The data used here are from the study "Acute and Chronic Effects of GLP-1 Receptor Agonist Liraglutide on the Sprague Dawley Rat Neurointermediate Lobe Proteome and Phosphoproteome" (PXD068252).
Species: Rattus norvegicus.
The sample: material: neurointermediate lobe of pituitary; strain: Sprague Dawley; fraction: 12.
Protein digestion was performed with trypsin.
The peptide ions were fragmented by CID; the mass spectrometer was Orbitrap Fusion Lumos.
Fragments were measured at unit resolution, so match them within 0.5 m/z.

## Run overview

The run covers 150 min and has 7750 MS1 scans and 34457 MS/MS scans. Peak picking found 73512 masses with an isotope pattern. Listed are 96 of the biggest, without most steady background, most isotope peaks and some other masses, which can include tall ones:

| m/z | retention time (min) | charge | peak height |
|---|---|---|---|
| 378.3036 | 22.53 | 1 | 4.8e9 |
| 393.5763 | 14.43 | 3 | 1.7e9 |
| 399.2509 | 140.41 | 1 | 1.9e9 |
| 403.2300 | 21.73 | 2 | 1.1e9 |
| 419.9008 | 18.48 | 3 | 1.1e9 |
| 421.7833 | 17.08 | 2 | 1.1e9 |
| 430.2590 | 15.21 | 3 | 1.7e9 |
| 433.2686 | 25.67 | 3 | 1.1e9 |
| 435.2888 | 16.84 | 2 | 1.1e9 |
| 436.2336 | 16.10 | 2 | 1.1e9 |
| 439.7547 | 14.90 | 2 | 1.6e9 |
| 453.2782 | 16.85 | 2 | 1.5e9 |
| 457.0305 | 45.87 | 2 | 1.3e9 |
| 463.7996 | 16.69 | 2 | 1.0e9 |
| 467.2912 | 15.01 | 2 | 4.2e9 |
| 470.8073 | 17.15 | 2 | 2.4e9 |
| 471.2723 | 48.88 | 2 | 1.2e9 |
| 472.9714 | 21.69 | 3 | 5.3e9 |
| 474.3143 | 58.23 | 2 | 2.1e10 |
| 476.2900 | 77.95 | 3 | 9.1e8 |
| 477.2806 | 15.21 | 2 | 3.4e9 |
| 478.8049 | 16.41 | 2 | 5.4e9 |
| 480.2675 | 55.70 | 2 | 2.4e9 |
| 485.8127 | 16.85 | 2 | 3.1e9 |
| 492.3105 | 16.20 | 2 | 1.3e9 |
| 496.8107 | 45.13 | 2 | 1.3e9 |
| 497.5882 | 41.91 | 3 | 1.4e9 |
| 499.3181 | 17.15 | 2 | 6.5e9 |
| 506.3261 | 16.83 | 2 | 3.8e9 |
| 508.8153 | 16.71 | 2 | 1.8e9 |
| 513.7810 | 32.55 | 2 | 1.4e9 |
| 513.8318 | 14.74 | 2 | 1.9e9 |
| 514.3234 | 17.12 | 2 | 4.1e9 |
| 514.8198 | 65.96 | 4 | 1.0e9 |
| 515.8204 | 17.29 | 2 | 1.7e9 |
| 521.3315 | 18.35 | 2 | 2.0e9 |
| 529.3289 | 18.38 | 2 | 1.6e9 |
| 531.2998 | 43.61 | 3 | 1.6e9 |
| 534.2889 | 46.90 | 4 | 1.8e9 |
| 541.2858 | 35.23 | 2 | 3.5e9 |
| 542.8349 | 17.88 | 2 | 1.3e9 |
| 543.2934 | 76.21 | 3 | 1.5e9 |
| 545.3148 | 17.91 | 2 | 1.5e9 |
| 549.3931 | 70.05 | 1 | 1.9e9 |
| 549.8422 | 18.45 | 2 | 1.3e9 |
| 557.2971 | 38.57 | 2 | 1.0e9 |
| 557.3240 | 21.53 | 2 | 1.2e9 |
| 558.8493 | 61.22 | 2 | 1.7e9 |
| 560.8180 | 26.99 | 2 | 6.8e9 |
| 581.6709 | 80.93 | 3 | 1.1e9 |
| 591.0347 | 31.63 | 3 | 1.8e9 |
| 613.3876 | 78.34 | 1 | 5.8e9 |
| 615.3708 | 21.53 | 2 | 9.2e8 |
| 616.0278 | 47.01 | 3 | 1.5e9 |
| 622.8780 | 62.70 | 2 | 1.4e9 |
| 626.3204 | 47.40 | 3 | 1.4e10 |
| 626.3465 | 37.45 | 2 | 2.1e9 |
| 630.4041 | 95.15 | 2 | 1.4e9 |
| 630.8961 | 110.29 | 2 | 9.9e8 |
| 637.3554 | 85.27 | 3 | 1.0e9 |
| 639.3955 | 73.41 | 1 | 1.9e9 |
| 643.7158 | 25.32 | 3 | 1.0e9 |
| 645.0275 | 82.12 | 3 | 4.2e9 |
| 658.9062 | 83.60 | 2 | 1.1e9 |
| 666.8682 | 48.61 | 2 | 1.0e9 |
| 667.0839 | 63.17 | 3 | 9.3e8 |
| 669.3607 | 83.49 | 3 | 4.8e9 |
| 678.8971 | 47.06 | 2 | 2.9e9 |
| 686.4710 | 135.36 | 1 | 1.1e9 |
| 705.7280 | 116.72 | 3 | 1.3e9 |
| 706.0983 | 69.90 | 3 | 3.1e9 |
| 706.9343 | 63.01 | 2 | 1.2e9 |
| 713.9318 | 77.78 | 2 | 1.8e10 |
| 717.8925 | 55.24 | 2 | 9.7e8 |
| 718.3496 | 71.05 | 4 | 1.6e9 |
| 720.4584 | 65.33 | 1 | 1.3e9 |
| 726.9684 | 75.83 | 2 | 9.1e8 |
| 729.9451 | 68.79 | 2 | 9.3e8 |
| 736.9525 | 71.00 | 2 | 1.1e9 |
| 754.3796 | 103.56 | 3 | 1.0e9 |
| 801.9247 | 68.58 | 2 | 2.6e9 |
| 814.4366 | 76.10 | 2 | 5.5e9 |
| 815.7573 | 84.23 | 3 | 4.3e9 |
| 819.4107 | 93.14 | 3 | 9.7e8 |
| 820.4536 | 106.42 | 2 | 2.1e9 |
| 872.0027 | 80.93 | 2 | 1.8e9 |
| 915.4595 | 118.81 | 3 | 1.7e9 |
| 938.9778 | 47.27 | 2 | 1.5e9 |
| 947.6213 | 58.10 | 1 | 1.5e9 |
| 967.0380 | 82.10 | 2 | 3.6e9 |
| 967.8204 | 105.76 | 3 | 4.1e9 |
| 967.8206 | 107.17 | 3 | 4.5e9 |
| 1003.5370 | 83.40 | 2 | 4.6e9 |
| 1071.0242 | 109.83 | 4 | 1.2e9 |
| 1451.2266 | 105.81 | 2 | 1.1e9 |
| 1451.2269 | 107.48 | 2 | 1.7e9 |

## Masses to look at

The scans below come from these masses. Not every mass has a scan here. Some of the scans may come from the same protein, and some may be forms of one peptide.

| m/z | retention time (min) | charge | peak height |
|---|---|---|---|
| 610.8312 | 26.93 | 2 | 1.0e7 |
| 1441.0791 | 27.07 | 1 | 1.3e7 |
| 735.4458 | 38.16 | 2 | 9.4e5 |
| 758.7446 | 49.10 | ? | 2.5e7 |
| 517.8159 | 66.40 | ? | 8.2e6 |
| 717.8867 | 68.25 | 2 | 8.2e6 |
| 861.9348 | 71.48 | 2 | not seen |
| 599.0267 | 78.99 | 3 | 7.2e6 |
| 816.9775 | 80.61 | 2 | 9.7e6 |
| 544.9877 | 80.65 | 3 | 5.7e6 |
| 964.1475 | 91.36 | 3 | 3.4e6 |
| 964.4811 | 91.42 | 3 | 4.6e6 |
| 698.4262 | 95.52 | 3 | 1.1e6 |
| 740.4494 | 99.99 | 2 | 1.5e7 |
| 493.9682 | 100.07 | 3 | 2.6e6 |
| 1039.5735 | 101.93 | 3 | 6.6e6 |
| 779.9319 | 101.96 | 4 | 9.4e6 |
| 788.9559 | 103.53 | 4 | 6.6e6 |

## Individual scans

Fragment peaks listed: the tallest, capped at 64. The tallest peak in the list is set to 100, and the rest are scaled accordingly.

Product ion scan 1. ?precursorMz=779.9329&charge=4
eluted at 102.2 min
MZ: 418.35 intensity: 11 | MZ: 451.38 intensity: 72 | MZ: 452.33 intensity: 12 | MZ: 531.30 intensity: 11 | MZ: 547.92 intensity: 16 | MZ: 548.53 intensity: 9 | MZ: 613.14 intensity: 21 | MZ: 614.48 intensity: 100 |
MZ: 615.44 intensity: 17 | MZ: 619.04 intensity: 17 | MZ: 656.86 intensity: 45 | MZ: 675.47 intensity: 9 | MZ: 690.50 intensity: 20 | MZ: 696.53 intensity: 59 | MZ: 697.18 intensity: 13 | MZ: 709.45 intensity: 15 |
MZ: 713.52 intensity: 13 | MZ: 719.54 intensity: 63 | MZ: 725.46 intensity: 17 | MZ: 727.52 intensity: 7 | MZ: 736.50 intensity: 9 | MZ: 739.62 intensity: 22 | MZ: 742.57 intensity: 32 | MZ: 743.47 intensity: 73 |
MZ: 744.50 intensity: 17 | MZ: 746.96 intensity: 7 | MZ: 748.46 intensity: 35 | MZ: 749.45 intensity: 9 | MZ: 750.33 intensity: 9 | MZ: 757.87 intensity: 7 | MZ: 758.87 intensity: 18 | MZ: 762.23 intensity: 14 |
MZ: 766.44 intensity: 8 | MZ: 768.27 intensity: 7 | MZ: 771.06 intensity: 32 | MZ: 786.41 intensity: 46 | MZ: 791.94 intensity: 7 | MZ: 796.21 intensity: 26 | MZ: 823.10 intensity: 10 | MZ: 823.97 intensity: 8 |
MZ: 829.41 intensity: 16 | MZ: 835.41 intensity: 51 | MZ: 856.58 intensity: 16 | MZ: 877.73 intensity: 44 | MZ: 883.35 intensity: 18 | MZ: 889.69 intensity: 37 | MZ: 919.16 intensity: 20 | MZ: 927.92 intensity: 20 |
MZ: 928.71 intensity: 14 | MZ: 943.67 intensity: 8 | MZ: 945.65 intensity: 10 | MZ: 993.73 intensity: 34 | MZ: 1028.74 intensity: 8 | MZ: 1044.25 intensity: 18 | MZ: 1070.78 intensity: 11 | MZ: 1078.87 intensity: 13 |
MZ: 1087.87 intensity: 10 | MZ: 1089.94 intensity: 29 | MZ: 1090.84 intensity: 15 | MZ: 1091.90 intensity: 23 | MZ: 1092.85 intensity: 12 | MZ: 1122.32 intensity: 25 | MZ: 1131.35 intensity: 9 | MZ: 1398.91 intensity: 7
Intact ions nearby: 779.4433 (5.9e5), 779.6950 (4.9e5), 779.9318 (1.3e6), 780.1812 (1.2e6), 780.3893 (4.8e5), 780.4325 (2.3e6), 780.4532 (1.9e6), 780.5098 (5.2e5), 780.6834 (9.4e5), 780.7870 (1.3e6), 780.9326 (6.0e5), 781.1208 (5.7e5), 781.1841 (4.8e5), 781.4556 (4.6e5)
Best candidate: [TMTpro]-K[TMTpro]EIDPGTQLYTMTSSLEYK[TMTpro], 99%
Peaks accounted for: 451.38 (y1), 452.33 (y1 isotope), 547.92 (b4 2+), 614.48 (y2), 615.44 (y2 isotope), 675.47 (b7 2+), 709.45 (a1), 725.46 (y3-H2O), 739.62 (b8 2+), 743.47 (y3), 744.50 (y3 isotope), 796.21 (b9 2+), 856.58 (y4), 877.73 (b10 2+), 919.16 (b11-H2O 2+), 943.67 (y5), 993.73 (b12 2+), 1044.25 (b13 2+), 1078.87 (b14-H2O 2+), 1087.87 (b14 2+), 1122.32 (b15-H2O 2+), 1131.35 (b15 2+)

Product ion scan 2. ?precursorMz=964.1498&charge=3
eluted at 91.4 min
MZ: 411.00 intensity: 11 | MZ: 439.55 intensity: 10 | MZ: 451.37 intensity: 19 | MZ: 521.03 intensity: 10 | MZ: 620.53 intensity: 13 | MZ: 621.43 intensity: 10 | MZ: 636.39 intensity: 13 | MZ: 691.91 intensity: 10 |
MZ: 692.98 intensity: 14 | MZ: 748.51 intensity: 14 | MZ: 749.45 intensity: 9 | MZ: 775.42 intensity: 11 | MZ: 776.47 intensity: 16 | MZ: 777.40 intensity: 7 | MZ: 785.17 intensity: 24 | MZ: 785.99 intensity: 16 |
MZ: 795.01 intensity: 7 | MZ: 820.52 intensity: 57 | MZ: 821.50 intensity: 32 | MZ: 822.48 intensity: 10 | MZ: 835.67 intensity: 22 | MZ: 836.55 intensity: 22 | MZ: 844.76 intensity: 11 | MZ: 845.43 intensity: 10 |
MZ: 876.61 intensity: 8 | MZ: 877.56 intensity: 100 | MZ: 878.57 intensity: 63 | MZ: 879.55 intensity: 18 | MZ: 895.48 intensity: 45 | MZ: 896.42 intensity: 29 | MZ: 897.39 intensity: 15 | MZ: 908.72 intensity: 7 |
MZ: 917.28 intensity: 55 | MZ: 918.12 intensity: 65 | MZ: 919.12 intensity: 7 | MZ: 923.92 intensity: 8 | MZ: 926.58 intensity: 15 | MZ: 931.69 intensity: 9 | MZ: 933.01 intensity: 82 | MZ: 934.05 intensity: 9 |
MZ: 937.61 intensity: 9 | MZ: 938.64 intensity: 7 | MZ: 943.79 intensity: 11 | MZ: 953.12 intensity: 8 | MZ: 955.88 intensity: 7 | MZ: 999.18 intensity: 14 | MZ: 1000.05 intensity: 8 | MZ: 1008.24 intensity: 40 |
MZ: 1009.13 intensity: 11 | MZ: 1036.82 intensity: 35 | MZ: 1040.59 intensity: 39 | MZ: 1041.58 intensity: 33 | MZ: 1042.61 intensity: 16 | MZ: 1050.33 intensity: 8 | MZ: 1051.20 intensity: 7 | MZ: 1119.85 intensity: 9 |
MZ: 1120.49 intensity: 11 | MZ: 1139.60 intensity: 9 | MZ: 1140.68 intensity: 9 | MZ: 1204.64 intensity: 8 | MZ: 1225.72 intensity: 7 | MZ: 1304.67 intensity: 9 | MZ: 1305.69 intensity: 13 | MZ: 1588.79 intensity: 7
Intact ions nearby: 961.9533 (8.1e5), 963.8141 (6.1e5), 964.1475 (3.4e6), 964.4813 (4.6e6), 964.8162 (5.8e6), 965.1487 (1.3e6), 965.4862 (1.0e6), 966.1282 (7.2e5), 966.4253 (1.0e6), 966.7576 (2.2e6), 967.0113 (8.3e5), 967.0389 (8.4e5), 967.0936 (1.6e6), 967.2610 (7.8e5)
Best candidate: [TMTpro]-SDIQM[Oxidation]PFTC[Carbamidomethyl]SVTYYGPSGQK[TMTpro], 99%
Peaks accounted for: 411.00 (y5 2+), 451.37 (y1), 521.03 (y7 2+), 620.53 (b3), 636.39 (y3), 748.51 (b4), 785.17 (b11-H2O 2+), 820.52 (y5), 821.50 (y5 isotope), 835.67 (b12-H2O 2+), 844.76 (b12 2+), 876.61 (y13 2+), 877.56 (y6), 878.57 (y6 isotope), 895.48 (b5), 896.42 (b5 isotope), 917.28 (b13-H2O 2+), 1040.59 (y7), 1041.58 (y7 isotope), 1139.60 (b7), 1304.67 (y9)

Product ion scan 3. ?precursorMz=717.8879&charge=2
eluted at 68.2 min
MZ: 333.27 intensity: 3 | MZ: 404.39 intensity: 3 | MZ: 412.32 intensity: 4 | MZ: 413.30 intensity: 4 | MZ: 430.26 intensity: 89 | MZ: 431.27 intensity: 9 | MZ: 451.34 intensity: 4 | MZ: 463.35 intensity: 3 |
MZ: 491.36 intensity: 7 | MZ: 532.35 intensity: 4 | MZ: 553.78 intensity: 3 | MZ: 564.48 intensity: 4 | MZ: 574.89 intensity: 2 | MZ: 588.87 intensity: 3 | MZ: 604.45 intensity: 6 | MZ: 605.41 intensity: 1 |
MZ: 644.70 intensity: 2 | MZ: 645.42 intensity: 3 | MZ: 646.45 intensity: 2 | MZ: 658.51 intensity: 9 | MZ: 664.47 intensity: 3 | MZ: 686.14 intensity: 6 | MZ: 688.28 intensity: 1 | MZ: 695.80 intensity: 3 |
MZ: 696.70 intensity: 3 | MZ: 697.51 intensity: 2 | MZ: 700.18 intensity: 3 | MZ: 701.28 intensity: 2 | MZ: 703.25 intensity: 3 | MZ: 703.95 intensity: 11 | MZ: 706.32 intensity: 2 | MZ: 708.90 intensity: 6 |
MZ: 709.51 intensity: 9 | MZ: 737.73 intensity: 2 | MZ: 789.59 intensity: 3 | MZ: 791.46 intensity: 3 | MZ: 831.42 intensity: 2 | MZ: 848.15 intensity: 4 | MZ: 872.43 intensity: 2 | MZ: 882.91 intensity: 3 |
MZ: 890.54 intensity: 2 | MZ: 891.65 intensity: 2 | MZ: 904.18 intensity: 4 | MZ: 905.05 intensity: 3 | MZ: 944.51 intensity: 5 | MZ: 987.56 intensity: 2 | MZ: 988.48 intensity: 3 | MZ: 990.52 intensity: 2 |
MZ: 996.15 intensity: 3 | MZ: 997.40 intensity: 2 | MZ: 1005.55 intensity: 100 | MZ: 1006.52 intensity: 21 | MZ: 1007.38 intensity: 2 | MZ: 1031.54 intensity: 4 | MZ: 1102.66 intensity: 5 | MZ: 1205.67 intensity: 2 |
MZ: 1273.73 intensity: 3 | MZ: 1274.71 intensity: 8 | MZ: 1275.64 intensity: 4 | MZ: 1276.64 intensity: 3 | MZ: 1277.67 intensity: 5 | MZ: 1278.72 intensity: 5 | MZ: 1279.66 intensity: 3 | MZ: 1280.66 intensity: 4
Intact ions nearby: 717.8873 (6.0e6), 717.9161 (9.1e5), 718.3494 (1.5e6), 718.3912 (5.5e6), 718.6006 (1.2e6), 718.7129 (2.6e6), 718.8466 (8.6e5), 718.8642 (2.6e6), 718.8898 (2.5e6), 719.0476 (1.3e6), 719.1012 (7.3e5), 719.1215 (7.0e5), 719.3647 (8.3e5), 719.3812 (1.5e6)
Best candidate: [TMTpro]-WINATDPSAR, 99%
Peaks accounted for: 333.27 (y3), 412.32 (y4-H2O), 413.30 (y4-NH3), 430.26 (y4), 431.27 (y4 isotope), 463.35 (a1), 491.36 (b1), 604.45 (b2), 605.41 (b2 isotope), 708.90 (parent-H2O 2+), 789.59 (b4), 831.42 (y8), 890.54 (b5), 891.65 (b5 isotope), 944.51 (y9), 987.56 (b6-H2O), 988.48 (b6-NH3), 1005.55 (b6), 1006.52 (b6 isotope), 1102.66 (b7)

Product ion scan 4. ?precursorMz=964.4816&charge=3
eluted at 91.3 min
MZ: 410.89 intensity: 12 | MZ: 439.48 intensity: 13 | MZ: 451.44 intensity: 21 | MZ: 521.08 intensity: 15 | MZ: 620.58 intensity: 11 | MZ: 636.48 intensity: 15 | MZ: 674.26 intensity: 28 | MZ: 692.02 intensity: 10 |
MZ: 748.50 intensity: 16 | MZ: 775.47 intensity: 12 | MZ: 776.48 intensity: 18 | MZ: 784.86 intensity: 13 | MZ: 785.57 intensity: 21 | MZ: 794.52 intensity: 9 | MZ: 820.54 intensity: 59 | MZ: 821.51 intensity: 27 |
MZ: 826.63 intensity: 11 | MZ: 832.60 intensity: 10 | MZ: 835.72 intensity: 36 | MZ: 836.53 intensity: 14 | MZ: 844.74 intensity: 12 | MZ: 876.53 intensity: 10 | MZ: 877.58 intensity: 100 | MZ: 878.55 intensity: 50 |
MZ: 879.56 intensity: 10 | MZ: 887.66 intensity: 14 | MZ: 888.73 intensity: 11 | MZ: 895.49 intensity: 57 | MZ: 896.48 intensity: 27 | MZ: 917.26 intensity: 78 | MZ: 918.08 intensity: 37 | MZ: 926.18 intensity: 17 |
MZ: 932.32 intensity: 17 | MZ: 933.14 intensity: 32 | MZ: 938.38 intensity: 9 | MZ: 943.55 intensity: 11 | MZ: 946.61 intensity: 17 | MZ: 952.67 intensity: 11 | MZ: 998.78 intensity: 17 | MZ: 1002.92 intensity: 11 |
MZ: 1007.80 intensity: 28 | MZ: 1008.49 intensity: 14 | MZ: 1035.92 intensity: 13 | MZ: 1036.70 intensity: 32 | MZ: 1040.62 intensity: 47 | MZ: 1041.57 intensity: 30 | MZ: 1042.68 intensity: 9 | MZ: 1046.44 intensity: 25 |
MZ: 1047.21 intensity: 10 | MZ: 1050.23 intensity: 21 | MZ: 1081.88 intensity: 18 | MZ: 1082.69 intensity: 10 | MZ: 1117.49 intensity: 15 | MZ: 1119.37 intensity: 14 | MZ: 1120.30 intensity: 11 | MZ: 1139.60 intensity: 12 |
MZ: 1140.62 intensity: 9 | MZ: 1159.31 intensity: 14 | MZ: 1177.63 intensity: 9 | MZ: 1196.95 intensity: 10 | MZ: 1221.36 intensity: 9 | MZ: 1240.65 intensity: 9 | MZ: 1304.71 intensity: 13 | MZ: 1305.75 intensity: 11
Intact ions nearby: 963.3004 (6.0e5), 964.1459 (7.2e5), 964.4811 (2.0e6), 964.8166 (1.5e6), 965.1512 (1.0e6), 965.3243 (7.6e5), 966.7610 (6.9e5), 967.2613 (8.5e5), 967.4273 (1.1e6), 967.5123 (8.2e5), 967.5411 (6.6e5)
Best candidate: [TMTpro]-SDIQM[Oxidation]PFTC[Carbamidomethyl]SVTYYGPSGQK[TMTpro] as its M+1 isotope, 95%
Peaks accounted for: 410.89 (y5 2+), 451.44 (y1), 521.08 (y7 2+), 636.48 (y3), 748.50 (b4), 820.54 (y5), 821.51 (y5 isotope), 835.72 (b12-H2O 2+), 844.74 (b12 2+), 876.53 (y13 2+), 877.58 (y6), 878.55 (y6 isotope), 895.49 (b5), 896.48 (b5 isotope), 917.26 (b13-H2O 2+), 926.18 (b13 2+), 998.78 (y15 2+ or b14-H2O 2+), 1007.80 (b14 2+), 1040.62 (y7), 1041.57 (y7 isotope), 1139.60 (b7), 1140.62 (b7 isotope), 1240.65 (b8), 1304.71 (y9), 1305.75 (y9 isotope)

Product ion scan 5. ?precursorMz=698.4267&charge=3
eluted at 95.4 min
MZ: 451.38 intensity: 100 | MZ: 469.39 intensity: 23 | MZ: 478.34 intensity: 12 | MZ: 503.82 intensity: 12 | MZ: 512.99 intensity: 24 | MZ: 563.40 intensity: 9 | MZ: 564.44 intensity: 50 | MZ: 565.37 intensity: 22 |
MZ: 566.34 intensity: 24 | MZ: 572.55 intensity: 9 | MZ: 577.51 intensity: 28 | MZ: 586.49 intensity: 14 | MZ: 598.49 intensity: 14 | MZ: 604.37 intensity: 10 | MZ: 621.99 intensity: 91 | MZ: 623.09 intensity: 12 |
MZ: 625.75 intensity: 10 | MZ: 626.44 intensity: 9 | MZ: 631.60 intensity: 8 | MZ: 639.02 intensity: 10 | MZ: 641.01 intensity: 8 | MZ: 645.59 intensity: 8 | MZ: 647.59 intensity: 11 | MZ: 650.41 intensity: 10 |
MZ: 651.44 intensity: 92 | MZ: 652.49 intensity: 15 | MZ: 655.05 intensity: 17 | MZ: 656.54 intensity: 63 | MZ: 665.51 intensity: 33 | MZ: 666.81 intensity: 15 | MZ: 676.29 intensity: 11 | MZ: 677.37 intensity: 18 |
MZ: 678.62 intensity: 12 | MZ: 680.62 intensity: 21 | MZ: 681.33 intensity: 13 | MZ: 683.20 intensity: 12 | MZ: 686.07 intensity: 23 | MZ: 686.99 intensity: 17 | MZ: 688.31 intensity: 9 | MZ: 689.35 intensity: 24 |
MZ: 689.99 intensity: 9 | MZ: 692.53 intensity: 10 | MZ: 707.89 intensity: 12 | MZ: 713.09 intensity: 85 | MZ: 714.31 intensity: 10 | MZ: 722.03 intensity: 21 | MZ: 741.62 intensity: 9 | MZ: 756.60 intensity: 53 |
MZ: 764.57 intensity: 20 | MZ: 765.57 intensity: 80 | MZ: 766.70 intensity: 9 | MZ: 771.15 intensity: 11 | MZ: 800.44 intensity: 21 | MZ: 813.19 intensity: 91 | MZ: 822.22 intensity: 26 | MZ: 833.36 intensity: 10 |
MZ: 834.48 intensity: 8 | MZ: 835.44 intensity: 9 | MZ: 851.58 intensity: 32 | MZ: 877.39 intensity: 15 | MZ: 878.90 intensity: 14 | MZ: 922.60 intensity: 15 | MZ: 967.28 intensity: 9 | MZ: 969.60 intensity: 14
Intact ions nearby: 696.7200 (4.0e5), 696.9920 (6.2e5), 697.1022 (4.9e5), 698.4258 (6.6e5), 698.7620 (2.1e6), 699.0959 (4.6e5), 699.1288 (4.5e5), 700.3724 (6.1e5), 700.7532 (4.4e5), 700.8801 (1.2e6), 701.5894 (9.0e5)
Best candidate: [TMTpro]-ISVPVHSFASLSLK[TMTpro], 99%
Peaks accounted for: 451.38 (y1), 512.99 (b7 2+), 564.44 (y2), 565.37 (y2 isotope), 586.49 (b8 2+ or b3-H2O), 604.37 (b3), 621.99 (b9 2+), 647.59 (y9 2+), 651.44 (y3), 652.49 (y3 isotope), 656.54 (b10-H2O 2+), 665.51 (b10 2+), 713.09 (b11-H2O 2+), 722.03 (b11 2+), 756.60 (b12-H2O 2+), 764.57 (y4), 765.57 (b12 2+), 813.19 (b13-H2O 2+), 822.22 (b13 2+), 851.58 (y5), 922.60 (y6)

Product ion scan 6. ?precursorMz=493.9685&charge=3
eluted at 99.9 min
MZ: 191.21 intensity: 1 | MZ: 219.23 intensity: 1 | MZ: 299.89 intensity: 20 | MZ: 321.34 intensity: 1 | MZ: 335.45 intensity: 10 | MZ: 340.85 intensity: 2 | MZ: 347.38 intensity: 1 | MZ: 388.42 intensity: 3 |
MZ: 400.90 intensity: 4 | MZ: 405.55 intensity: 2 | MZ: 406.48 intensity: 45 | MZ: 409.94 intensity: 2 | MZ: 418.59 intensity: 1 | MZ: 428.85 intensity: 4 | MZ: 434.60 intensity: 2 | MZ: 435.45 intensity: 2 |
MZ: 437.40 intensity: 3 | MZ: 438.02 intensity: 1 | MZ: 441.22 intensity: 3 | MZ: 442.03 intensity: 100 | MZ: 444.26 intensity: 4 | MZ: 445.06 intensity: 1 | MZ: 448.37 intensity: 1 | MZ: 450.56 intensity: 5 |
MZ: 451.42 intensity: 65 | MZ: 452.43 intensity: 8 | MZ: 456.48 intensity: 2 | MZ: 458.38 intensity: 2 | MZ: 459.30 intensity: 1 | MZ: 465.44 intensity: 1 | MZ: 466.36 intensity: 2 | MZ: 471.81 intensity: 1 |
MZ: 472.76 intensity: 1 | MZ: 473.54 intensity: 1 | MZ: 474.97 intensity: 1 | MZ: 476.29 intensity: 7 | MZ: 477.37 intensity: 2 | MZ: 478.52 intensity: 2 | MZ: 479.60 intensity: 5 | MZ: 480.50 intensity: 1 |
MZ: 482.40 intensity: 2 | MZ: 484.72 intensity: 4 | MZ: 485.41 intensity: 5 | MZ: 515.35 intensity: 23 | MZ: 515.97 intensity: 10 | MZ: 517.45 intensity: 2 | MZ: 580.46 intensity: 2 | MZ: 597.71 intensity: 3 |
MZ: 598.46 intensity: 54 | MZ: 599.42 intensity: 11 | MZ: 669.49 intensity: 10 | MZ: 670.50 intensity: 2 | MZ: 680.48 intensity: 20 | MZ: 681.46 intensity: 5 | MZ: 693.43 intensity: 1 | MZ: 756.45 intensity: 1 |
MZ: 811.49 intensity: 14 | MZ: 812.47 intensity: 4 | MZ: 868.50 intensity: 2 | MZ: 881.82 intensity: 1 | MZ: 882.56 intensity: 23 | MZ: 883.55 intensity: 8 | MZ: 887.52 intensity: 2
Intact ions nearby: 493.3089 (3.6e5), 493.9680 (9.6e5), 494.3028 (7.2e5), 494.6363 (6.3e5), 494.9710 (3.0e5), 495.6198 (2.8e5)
Best candidate: [TMTpro]-LVYMAFK[TMTpro], 99%
Peaks accounted for: 299.89 (y2 2+), 335.45 (y3 2+), 400.90 (y4 2+), 406.48 (b4 2+), 442.03 (b5 2+), 451.42 (y1), 452.43 (y1 isotope), 482.40 (y5 2+), 515.35 (b6 2+), 517.45 (b2), 598.46 (y2), 599.42 (y2 isotope), 669.49 (y3), 670.50 (y3 isotope), 680.48 (b3), 681.46 (b3 isotope), 811.49 (b4), 812.47 (b4 isotope), 882.56 (b5), 883.55 (b5 isotope)

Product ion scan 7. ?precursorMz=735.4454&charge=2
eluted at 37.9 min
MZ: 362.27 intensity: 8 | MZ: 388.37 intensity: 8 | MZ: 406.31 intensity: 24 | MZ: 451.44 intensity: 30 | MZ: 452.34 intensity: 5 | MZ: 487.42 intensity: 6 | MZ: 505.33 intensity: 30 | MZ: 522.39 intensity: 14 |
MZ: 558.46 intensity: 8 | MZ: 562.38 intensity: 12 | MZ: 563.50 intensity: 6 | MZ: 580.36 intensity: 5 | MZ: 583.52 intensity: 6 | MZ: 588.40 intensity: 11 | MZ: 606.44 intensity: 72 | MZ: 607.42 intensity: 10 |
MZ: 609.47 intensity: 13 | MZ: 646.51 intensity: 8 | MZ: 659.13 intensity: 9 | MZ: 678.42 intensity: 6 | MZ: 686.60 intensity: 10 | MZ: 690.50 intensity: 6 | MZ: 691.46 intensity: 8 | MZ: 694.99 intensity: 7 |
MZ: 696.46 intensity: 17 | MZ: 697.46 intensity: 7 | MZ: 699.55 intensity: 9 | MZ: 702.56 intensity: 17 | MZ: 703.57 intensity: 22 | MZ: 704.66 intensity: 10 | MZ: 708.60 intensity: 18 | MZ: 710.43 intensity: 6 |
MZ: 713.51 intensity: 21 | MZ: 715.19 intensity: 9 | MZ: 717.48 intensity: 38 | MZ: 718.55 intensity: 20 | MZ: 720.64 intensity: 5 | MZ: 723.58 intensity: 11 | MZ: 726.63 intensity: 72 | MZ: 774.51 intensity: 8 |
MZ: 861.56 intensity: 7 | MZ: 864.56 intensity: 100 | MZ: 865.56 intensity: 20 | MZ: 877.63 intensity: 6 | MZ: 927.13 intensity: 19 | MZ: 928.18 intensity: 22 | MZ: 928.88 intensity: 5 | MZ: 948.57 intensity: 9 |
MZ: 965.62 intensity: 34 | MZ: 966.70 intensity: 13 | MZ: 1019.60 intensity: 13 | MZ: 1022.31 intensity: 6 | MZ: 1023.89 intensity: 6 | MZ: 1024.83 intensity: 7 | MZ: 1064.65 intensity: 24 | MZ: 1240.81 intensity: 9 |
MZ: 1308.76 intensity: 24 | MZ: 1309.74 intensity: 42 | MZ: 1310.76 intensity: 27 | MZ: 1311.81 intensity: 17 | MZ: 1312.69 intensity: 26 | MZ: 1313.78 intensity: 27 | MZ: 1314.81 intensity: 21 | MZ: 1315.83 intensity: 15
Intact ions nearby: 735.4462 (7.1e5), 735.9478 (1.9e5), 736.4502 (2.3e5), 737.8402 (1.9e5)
Best candidate: [TMTpro]-TVTPASSAK[TMTpro], 99%
Peaks accounted for: 406.31 (b1), 451.44 (y1), 452.34 (y1 isotope), 487.42 (b2-H2O), 505.33 (b2), 522.39 (y2), 588.40 (b3-H2O), 606.44 (b3), 607.42 (b3 isotope), 609.47 (y3), 678.42 (y4-H2O), 696.46 (y4), 697.46 (y4 isotope), 703.57 (b4), 704.66 (b4 isotope), 726.63 (parent-H2O 2+), 774.51 (b5), 861.56 (b6), 864.56 (y6), 865.56 (y6 isotope), 948.57 (b7), 965.62 (y7), 966.70 (y7 isotope), 1019.60 (b8), 1064.65 (y8)

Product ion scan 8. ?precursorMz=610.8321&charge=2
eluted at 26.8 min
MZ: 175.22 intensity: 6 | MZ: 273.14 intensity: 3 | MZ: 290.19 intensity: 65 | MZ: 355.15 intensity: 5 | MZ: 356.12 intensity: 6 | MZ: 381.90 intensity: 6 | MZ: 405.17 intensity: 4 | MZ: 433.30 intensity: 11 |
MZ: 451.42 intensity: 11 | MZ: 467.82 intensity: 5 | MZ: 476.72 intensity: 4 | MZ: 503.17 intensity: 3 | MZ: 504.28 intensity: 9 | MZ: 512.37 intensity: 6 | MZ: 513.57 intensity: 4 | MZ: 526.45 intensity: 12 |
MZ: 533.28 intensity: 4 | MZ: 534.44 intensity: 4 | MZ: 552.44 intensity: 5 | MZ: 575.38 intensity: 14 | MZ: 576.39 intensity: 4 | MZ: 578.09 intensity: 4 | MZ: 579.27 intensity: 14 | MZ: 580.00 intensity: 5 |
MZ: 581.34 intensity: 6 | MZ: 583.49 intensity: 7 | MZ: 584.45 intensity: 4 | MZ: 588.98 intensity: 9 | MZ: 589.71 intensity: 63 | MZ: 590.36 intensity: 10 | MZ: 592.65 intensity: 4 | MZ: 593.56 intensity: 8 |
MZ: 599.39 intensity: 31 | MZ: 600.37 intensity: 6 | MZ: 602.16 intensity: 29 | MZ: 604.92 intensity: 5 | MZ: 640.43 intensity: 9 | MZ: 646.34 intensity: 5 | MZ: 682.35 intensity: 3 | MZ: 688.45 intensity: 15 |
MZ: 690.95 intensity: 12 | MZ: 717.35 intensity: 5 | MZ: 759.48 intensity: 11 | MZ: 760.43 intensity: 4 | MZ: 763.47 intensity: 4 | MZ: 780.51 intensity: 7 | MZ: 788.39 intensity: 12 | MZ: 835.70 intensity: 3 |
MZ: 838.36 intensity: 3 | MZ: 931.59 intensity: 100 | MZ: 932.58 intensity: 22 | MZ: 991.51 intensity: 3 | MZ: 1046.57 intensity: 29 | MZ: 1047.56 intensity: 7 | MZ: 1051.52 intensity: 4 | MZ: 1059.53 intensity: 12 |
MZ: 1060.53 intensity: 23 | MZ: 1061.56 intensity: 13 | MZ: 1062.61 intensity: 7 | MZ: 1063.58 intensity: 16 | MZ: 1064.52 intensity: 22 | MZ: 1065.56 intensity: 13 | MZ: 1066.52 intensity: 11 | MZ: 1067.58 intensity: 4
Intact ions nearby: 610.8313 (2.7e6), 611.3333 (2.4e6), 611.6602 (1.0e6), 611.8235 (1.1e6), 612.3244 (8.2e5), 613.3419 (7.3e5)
Best candidate: [TMTpro]-QAALAGDDR, 99%
Peaks accounted for: 175.22 (y1), 273.14 (y2-NH3), 290.19 (y2), 405.17 (y3), 433.30 (b1), 504.28 (b2), 533.28 (y5), 575.38 (b3), 576.39 (b3 isotope), 602.16 (parent-H2O 2+), 646.34 (y6), 688.45 (b4), 717.35 (y7), 759.48 (b5), 760.43 (b5 isotope), 788.39 (y8), 931.59 (b7), 932.58 (b7 isotope), 1046.57 (b8), 1047.56 (b8 isotope)

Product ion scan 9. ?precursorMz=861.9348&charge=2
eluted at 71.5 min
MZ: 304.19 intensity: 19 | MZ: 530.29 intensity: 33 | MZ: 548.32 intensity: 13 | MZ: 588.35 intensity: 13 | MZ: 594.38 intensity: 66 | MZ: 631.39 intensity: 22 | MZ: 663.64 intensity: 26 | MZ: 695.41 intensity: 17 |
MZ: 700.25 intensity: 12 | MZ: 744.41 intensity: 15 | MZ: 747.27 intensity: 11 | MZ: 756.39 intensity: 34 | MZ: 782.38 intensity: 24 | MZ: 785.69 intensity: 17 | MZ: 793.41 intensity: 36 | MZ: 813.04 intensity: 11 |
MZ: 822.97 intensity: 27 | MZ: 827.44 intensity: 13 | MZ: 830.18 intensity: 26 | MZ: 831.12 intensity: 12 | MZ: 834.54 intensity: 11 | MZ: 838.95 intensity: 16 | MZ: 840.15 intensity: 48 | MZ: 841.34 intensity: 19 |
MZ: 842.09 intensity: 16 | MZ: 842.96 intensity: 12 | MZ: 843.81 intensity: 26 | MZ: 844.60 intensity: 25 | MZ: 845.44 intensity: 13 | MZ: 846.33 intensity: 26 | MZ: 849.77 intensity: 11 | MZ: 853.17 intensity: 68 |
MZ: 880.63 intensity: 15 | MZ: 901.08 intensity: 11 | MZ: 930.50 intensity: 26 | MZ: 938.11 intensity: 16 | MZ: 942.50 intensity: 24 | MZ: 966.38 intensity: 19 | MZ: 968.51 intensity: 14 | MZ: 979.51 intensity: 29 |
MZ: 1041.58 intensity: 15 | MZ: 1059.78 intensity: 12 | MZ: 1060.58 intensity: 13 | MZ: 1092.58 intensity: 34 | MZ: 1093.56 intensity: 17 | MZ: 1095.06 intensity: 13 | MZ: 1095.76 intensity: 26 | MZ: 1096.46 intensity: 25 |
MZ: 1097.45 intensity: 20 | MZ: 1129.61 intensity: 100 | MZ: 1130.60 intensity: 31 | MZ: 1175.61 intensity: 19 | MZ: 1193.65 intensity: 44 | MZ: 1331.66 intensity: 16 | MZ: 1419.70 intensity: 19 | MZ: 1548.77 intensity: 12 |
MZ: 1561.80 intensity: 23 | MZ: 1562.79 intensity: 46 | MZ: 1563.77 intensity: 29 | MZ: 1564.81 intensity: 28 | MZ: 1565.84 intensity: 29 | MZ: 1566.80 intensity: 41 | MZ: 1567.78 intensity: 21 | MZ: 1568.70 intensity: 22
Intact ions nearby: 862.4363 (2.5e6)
Best candidate: [TMTpro]-SSDAQWLTPEER, 99%
Peaks accounted for: 304.19 (y2), 530.29 (y4), 594.38 (b3), 631.39 (y5), 744.41 (y6), 793.41 (b5), 853.17 (parent-H2O 2+), 930.50 (y7), 979.51 (b6), 1041.58 (y8-NH3), 1092.58 (b7), 1093.56 (b7 isotope), 1129.61 (y9), 1130.60 (y9 isotope), 1175.61 (b8-H2O), 1193.65 (b8), 1331.66 (y11), 1419.70 (b10), 1548.77 (b11)

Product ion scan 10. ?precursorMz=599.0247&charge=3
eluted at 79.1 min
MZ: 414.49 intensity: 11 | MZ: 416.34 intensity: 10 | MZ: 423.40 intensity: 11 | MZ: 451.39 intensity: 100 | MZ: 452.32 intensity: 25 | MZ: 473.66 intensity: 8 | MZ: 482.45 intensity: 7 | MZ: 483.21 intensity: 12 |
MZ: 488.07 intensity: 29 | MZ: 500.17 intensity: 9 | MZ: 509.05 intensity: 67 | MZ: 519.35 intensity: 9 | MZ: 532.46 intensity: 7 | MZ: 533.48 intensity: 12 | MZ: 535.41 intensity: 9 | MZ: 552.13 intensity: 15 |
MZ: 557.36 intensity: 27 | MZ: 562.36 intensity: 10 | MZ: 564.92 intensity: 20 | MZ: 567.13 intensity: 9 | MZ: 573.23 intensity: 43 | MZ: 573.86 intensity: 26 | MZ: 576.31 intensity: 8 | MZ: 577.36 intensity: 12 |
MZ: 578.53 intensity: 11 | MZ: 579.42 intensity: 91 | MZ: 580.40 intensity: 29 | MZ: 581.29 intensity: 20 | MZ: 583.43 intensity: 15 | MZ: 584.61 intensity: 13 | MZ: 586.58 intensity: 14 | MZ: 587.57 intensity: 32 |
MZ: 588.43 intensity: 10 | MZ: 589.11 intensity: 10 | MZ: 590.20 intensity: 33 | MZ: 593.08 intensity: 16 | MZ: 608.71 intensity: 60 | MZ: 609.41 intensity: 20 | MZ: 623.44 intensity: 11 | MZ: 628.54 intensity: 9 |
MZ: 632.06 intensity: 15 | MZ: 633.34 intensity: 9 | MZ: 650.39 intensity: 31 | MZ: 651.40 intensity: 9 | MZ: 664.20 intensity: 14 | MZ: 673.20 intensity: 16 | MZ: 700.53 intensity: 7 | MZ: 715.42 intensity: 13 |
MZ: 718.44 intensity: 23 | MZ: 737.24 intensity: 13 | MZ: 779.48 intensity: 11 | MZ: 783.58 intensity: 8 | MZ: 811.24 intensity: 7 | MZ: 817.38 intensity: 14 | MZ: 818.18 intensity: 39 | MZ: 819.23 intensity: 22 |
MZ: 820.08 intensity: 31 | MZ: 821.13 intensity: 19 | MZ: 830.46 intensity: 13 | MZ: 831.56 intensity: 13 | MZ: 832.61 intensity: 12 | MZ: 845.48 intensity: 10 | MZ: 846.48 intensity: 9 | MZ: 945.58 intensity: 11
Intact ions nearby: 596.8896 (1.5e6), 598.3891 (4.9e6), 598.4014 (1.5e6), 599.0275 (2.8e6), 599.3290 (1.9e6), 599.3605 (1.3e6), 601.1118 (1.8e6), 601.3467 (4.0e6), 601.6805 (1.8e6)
Best candidate: [TMTpro]-NLSVLNAEAQK[TMTpro], 99%
Peaks accounted for: 416.34 (b5 2+), 451.39 (y1), 452.32 (y1 isotope), 509.05 (b7 2+), 532.46 (b2), 573.23 (b8 2+), 579.42 (y2), 580.40 (y2 isotope), 589.11 (y8 2+), 608.71 (b9 2+), 650.39 (y3), 651.40 (y3 isotope), 673.20 (b10 2+), 700.53 (b4-H2O), 718.44 (b4), 779.48 (y4), 831.56 (b5), 945.58 (b6)

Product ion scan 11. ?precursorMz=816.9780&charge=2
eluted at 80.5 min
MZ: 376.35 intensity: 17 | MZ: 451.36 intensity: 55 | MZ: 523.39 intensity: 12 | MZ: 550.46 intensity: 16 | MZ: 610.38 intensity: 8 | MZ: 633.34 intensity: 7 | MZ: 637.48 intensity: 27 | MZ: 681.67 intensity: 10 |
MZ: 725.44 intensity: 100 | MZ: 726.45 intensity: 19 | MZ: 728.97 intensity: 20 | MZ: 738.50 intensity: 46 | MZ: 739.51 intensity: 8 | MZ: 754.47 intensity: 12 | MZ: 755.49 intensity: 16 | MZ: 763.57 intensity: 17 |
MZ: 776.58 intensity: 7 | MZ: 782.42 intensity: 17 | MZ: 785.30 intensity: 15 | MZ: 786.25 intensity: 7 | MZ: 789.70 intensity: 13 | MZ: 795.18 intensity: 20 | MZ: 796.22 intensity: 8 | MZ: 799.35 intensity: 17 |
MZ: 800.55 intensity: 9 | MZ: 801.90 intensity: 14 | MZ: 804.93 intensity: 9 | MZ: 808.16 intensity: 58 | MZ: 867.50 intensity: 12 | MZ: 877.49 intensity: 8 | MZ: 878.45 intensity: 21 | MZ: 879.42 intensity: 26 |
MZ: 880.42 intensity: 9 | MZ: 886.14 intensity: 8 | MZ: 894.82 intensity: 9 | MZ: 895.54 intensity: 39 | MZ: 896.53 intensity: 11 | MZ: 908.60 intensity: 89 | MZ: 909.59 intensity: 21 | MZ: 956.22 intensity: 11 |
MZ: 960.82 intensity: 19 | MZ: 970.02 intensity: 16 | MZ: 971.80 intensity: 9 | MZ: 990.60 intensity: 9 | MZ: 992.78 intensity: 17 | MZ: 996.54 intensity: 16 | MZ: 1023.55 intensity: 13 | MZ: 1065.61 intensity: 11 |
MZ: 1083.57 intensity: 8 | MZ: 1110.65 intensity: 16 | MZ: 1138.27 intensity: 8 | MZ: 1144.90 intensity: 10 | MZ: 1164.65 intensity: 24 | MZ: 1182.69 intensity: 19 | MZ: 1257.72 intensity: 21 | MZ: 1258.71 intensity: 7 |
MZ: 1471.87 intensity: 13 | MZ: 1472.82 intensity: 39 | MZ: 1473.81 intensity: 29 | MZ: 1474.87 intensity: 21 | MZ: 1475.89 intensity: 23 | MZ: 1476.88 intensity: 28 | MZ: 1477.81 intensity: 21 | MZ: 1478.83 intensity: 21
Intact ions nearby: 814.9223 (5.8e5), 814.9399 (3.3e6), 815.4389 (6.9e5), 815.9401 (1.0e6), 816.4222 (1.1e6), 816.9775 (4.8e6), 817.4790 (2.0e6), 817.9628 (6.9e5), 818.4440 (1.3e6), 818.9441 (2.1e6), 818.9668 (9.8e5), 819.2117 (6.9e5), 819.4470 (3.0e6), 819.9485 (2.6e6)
Best candidate: [TMTpro]-AFSDGITSVK[TMTpro], 99%
Peaks accounted for: 376.35 (b1), 451.36 (y1), 523.39 (b2), 550.46 (y2), 610.38 (b3), 637.48 (y3), 725.44 (b4), 726.45 (b4 isotope), 738.50 (y4), 739.51 (y4 isotope), 754.47 (a5), 782.42 (b5), 808.16 (parent-H2O 2+), 867.50 (a6), 877.49 (b6-H2O), 895.54 (b6), 896.53 (b6 isotope), 908.60 (y6), 909.59 (y6 isotope), 996.54 (b7), 1023.55 (y7), 1065.61 (b8-H2O), 1083.57 (b8), 1110.65 (y8), 1164.65 (b9-H2O), 1182.69 (b9), 1257.72 (y9), 1258.71 (y9 isotope)

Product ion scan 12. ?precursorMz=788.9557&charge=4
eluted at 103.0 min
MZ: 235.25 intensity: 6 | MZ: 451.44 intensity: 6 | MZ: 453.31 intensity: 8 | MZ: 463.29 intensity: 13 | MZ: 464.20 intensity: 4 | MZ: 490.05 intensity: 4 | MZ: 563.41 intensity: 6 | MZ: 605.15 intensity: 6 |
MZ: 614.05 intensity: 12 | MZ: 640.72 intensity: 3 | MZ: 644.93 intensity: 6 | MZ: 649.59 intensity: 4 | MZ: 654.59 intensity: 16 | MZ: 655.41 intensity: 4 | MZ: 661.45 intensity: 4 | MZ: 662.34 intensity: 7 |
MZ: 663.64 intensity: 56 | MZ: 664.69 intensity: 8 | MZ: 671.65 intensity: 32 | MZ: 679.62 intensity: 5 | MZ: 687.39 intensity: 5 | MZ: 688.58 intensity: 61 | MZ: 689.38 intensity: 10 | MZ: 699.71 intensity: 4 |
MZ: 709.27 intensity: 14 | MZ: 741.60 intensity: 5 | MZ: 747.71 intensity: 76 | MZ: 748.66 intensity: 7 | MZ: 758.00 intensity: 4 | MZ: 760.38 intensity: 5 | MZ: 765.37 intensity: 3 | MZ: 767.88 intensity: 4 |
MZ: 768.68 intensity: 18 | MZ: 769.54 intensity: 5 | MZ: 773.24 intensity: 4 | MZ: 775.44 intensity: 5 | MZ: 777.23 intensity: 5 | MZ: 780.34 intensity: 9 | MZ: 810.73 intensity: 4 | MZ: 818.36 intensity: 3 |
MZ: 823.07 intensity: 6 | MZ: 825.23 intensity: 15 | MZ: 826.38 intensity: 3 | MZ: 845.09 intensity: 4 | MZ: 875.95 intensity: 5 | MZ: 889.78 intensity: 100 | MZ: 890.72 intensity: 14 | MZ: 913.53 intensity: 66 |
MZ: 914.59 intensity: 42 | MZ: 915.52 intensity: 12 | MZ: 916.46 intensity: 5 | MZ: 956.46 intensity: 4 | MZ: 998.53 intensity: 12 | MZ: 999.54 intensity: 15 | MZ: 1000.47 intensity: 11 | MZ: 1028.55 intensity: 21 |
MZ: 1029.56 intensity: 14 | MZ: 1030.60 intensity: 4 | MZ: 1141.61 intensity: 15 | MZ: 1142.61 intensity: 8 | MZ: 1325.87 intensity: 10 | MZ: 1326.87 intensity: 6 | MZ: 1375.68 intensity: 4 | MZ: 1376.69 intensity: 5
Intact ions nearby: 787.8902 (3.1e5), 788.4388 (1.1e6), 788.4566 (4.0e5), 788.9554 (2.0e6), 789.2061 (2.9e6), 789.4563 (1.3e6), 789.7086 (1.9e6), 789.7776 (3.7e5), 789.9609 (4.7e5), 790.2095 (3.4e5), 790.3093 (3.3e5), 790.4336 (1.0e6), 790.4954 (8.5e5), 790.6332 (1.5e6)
Best candidate: [TMTpro]-K[TMTpro]IQFTVPLLEPHLDPEAAEQIR, 99%
Peaks accounted for: 490.05 (b3 2+), 563.41 (b4 2+), 614.05 (b5 2+), 654.59 (b6-H2O 2+), 663.64 (b6 2+), 671.65 (b12 3+), 687.39 (y6), 688.58 (y12 2+), 709.27 (b13 3+), 747.71 (b14 3+), 768.68 (b8 2+ or y20 3+), 825.23 (b9 2+), 889.78 (b10 2+), 913.53 (y8), 1028.55 (y9), 1029.56 (y9 isotope), 1141.61 (y10), 1142.61 (y10 isotope), 1325.87 (b6), 1326.87 (b6 isotope), 1375.68 (y12), 1376.69 (y12 isotope)

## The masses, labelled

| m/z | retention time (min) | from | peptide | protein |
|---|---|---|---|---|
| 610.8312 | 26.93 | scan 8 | [TMTpro]-QAALAGDDR | Golm1 |
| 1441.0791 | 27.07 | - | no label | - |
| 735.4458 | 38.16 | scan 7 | [TMTpro]-TVTPASSAK[TMTpro] | Dpysl2 |
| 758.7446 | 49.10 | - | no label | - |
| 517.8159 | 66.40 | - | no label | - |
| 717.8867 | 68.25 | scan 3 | [TMTpro]-WINATDPSAR | Asns |
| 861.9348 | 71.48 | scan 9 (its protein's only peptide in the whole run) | [TMTpro]-SSDAQWLTPEER | 4a-hydroxytetrahydrobiopterin dehydratase (A6KAP8) (rests on one peptide) |
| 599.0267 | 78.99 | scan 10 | [TMTpro]-NLSVLNAEAQK[TMTpro] | Golm1 |
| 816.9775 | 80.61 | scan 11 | [TMTpro]-AFSDGITSVK[TMTpro] | Asns |
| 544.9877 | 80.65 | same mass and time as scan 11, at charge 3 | [TMTpro]-AFSDGITSVK[TMTpro] | Asns |
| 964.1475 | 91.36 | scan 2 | [TMTpro]-SDIQM[Oxidation]PFTC[Carbamidomethyl]SVTYYGPSGQK[TMTpro] | Alcam |
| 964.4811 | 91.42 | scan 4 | [TMTpro]-SDIQM[Oxidation]PFTC[Carbamidomethyl]SVTYYGPSGQK[TMTpro] as its M+1 isotope | Alcam |
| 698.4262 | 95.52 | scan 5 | [TMTpro]-ISVPVHSFASLSLK[TMTpro] | Prph |
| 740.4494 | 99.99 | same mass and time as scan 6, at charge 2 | [TMTpro]-LVYMAFK[TMTpro] | Dpysl2 |
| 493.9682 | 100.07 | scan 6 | [TMTpro]-LVYMAFK[TMTpro] | Dpysl2 |
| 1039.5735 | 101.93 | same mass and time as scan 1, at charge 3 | [TMTpro]-K[TMTpro]EIDPGTQLYTMTSSLEYK[TMTpro] | Alcam |
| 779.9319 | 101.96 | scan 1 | [TMTpro]-K[TMTpro]EIDPGTQLYTMTSSLEYK[TMTpro] | Alcam |
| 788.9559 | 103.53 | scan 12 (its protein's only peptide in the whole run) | [TMTpro]-K[TMTpro]IQFTVPLLEPHLDPEAAEQIR | Ppp1r1a (rests on one peptide) |

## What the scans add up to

- Scans 1, 2 and 4: 2 peptides of CD166 antigen (Alcam, O35112). These scans cover residues 190-208 and 212-231 of its 583 residues.
- Scans 3 and 11: 2 peptides of Asparagine synthetase [glutamine-hydrolyzing] (Asns, P49088). These scans cover residues 469-478 and 541-550 of its 561 residues.
- Scans 6 and 7: 2 peptides of Dihydropyrimidinase-related protein 2 (Dpysl2, P47942). These scans cover residues 165-171 and 512-520 of its 572 residues.
- Scans 8 and 10: 2 peptides of Golgi membrane protein 1 (Golm1, A0ABK0M4C4). These scans cover residues 512-531 of its 559 residues.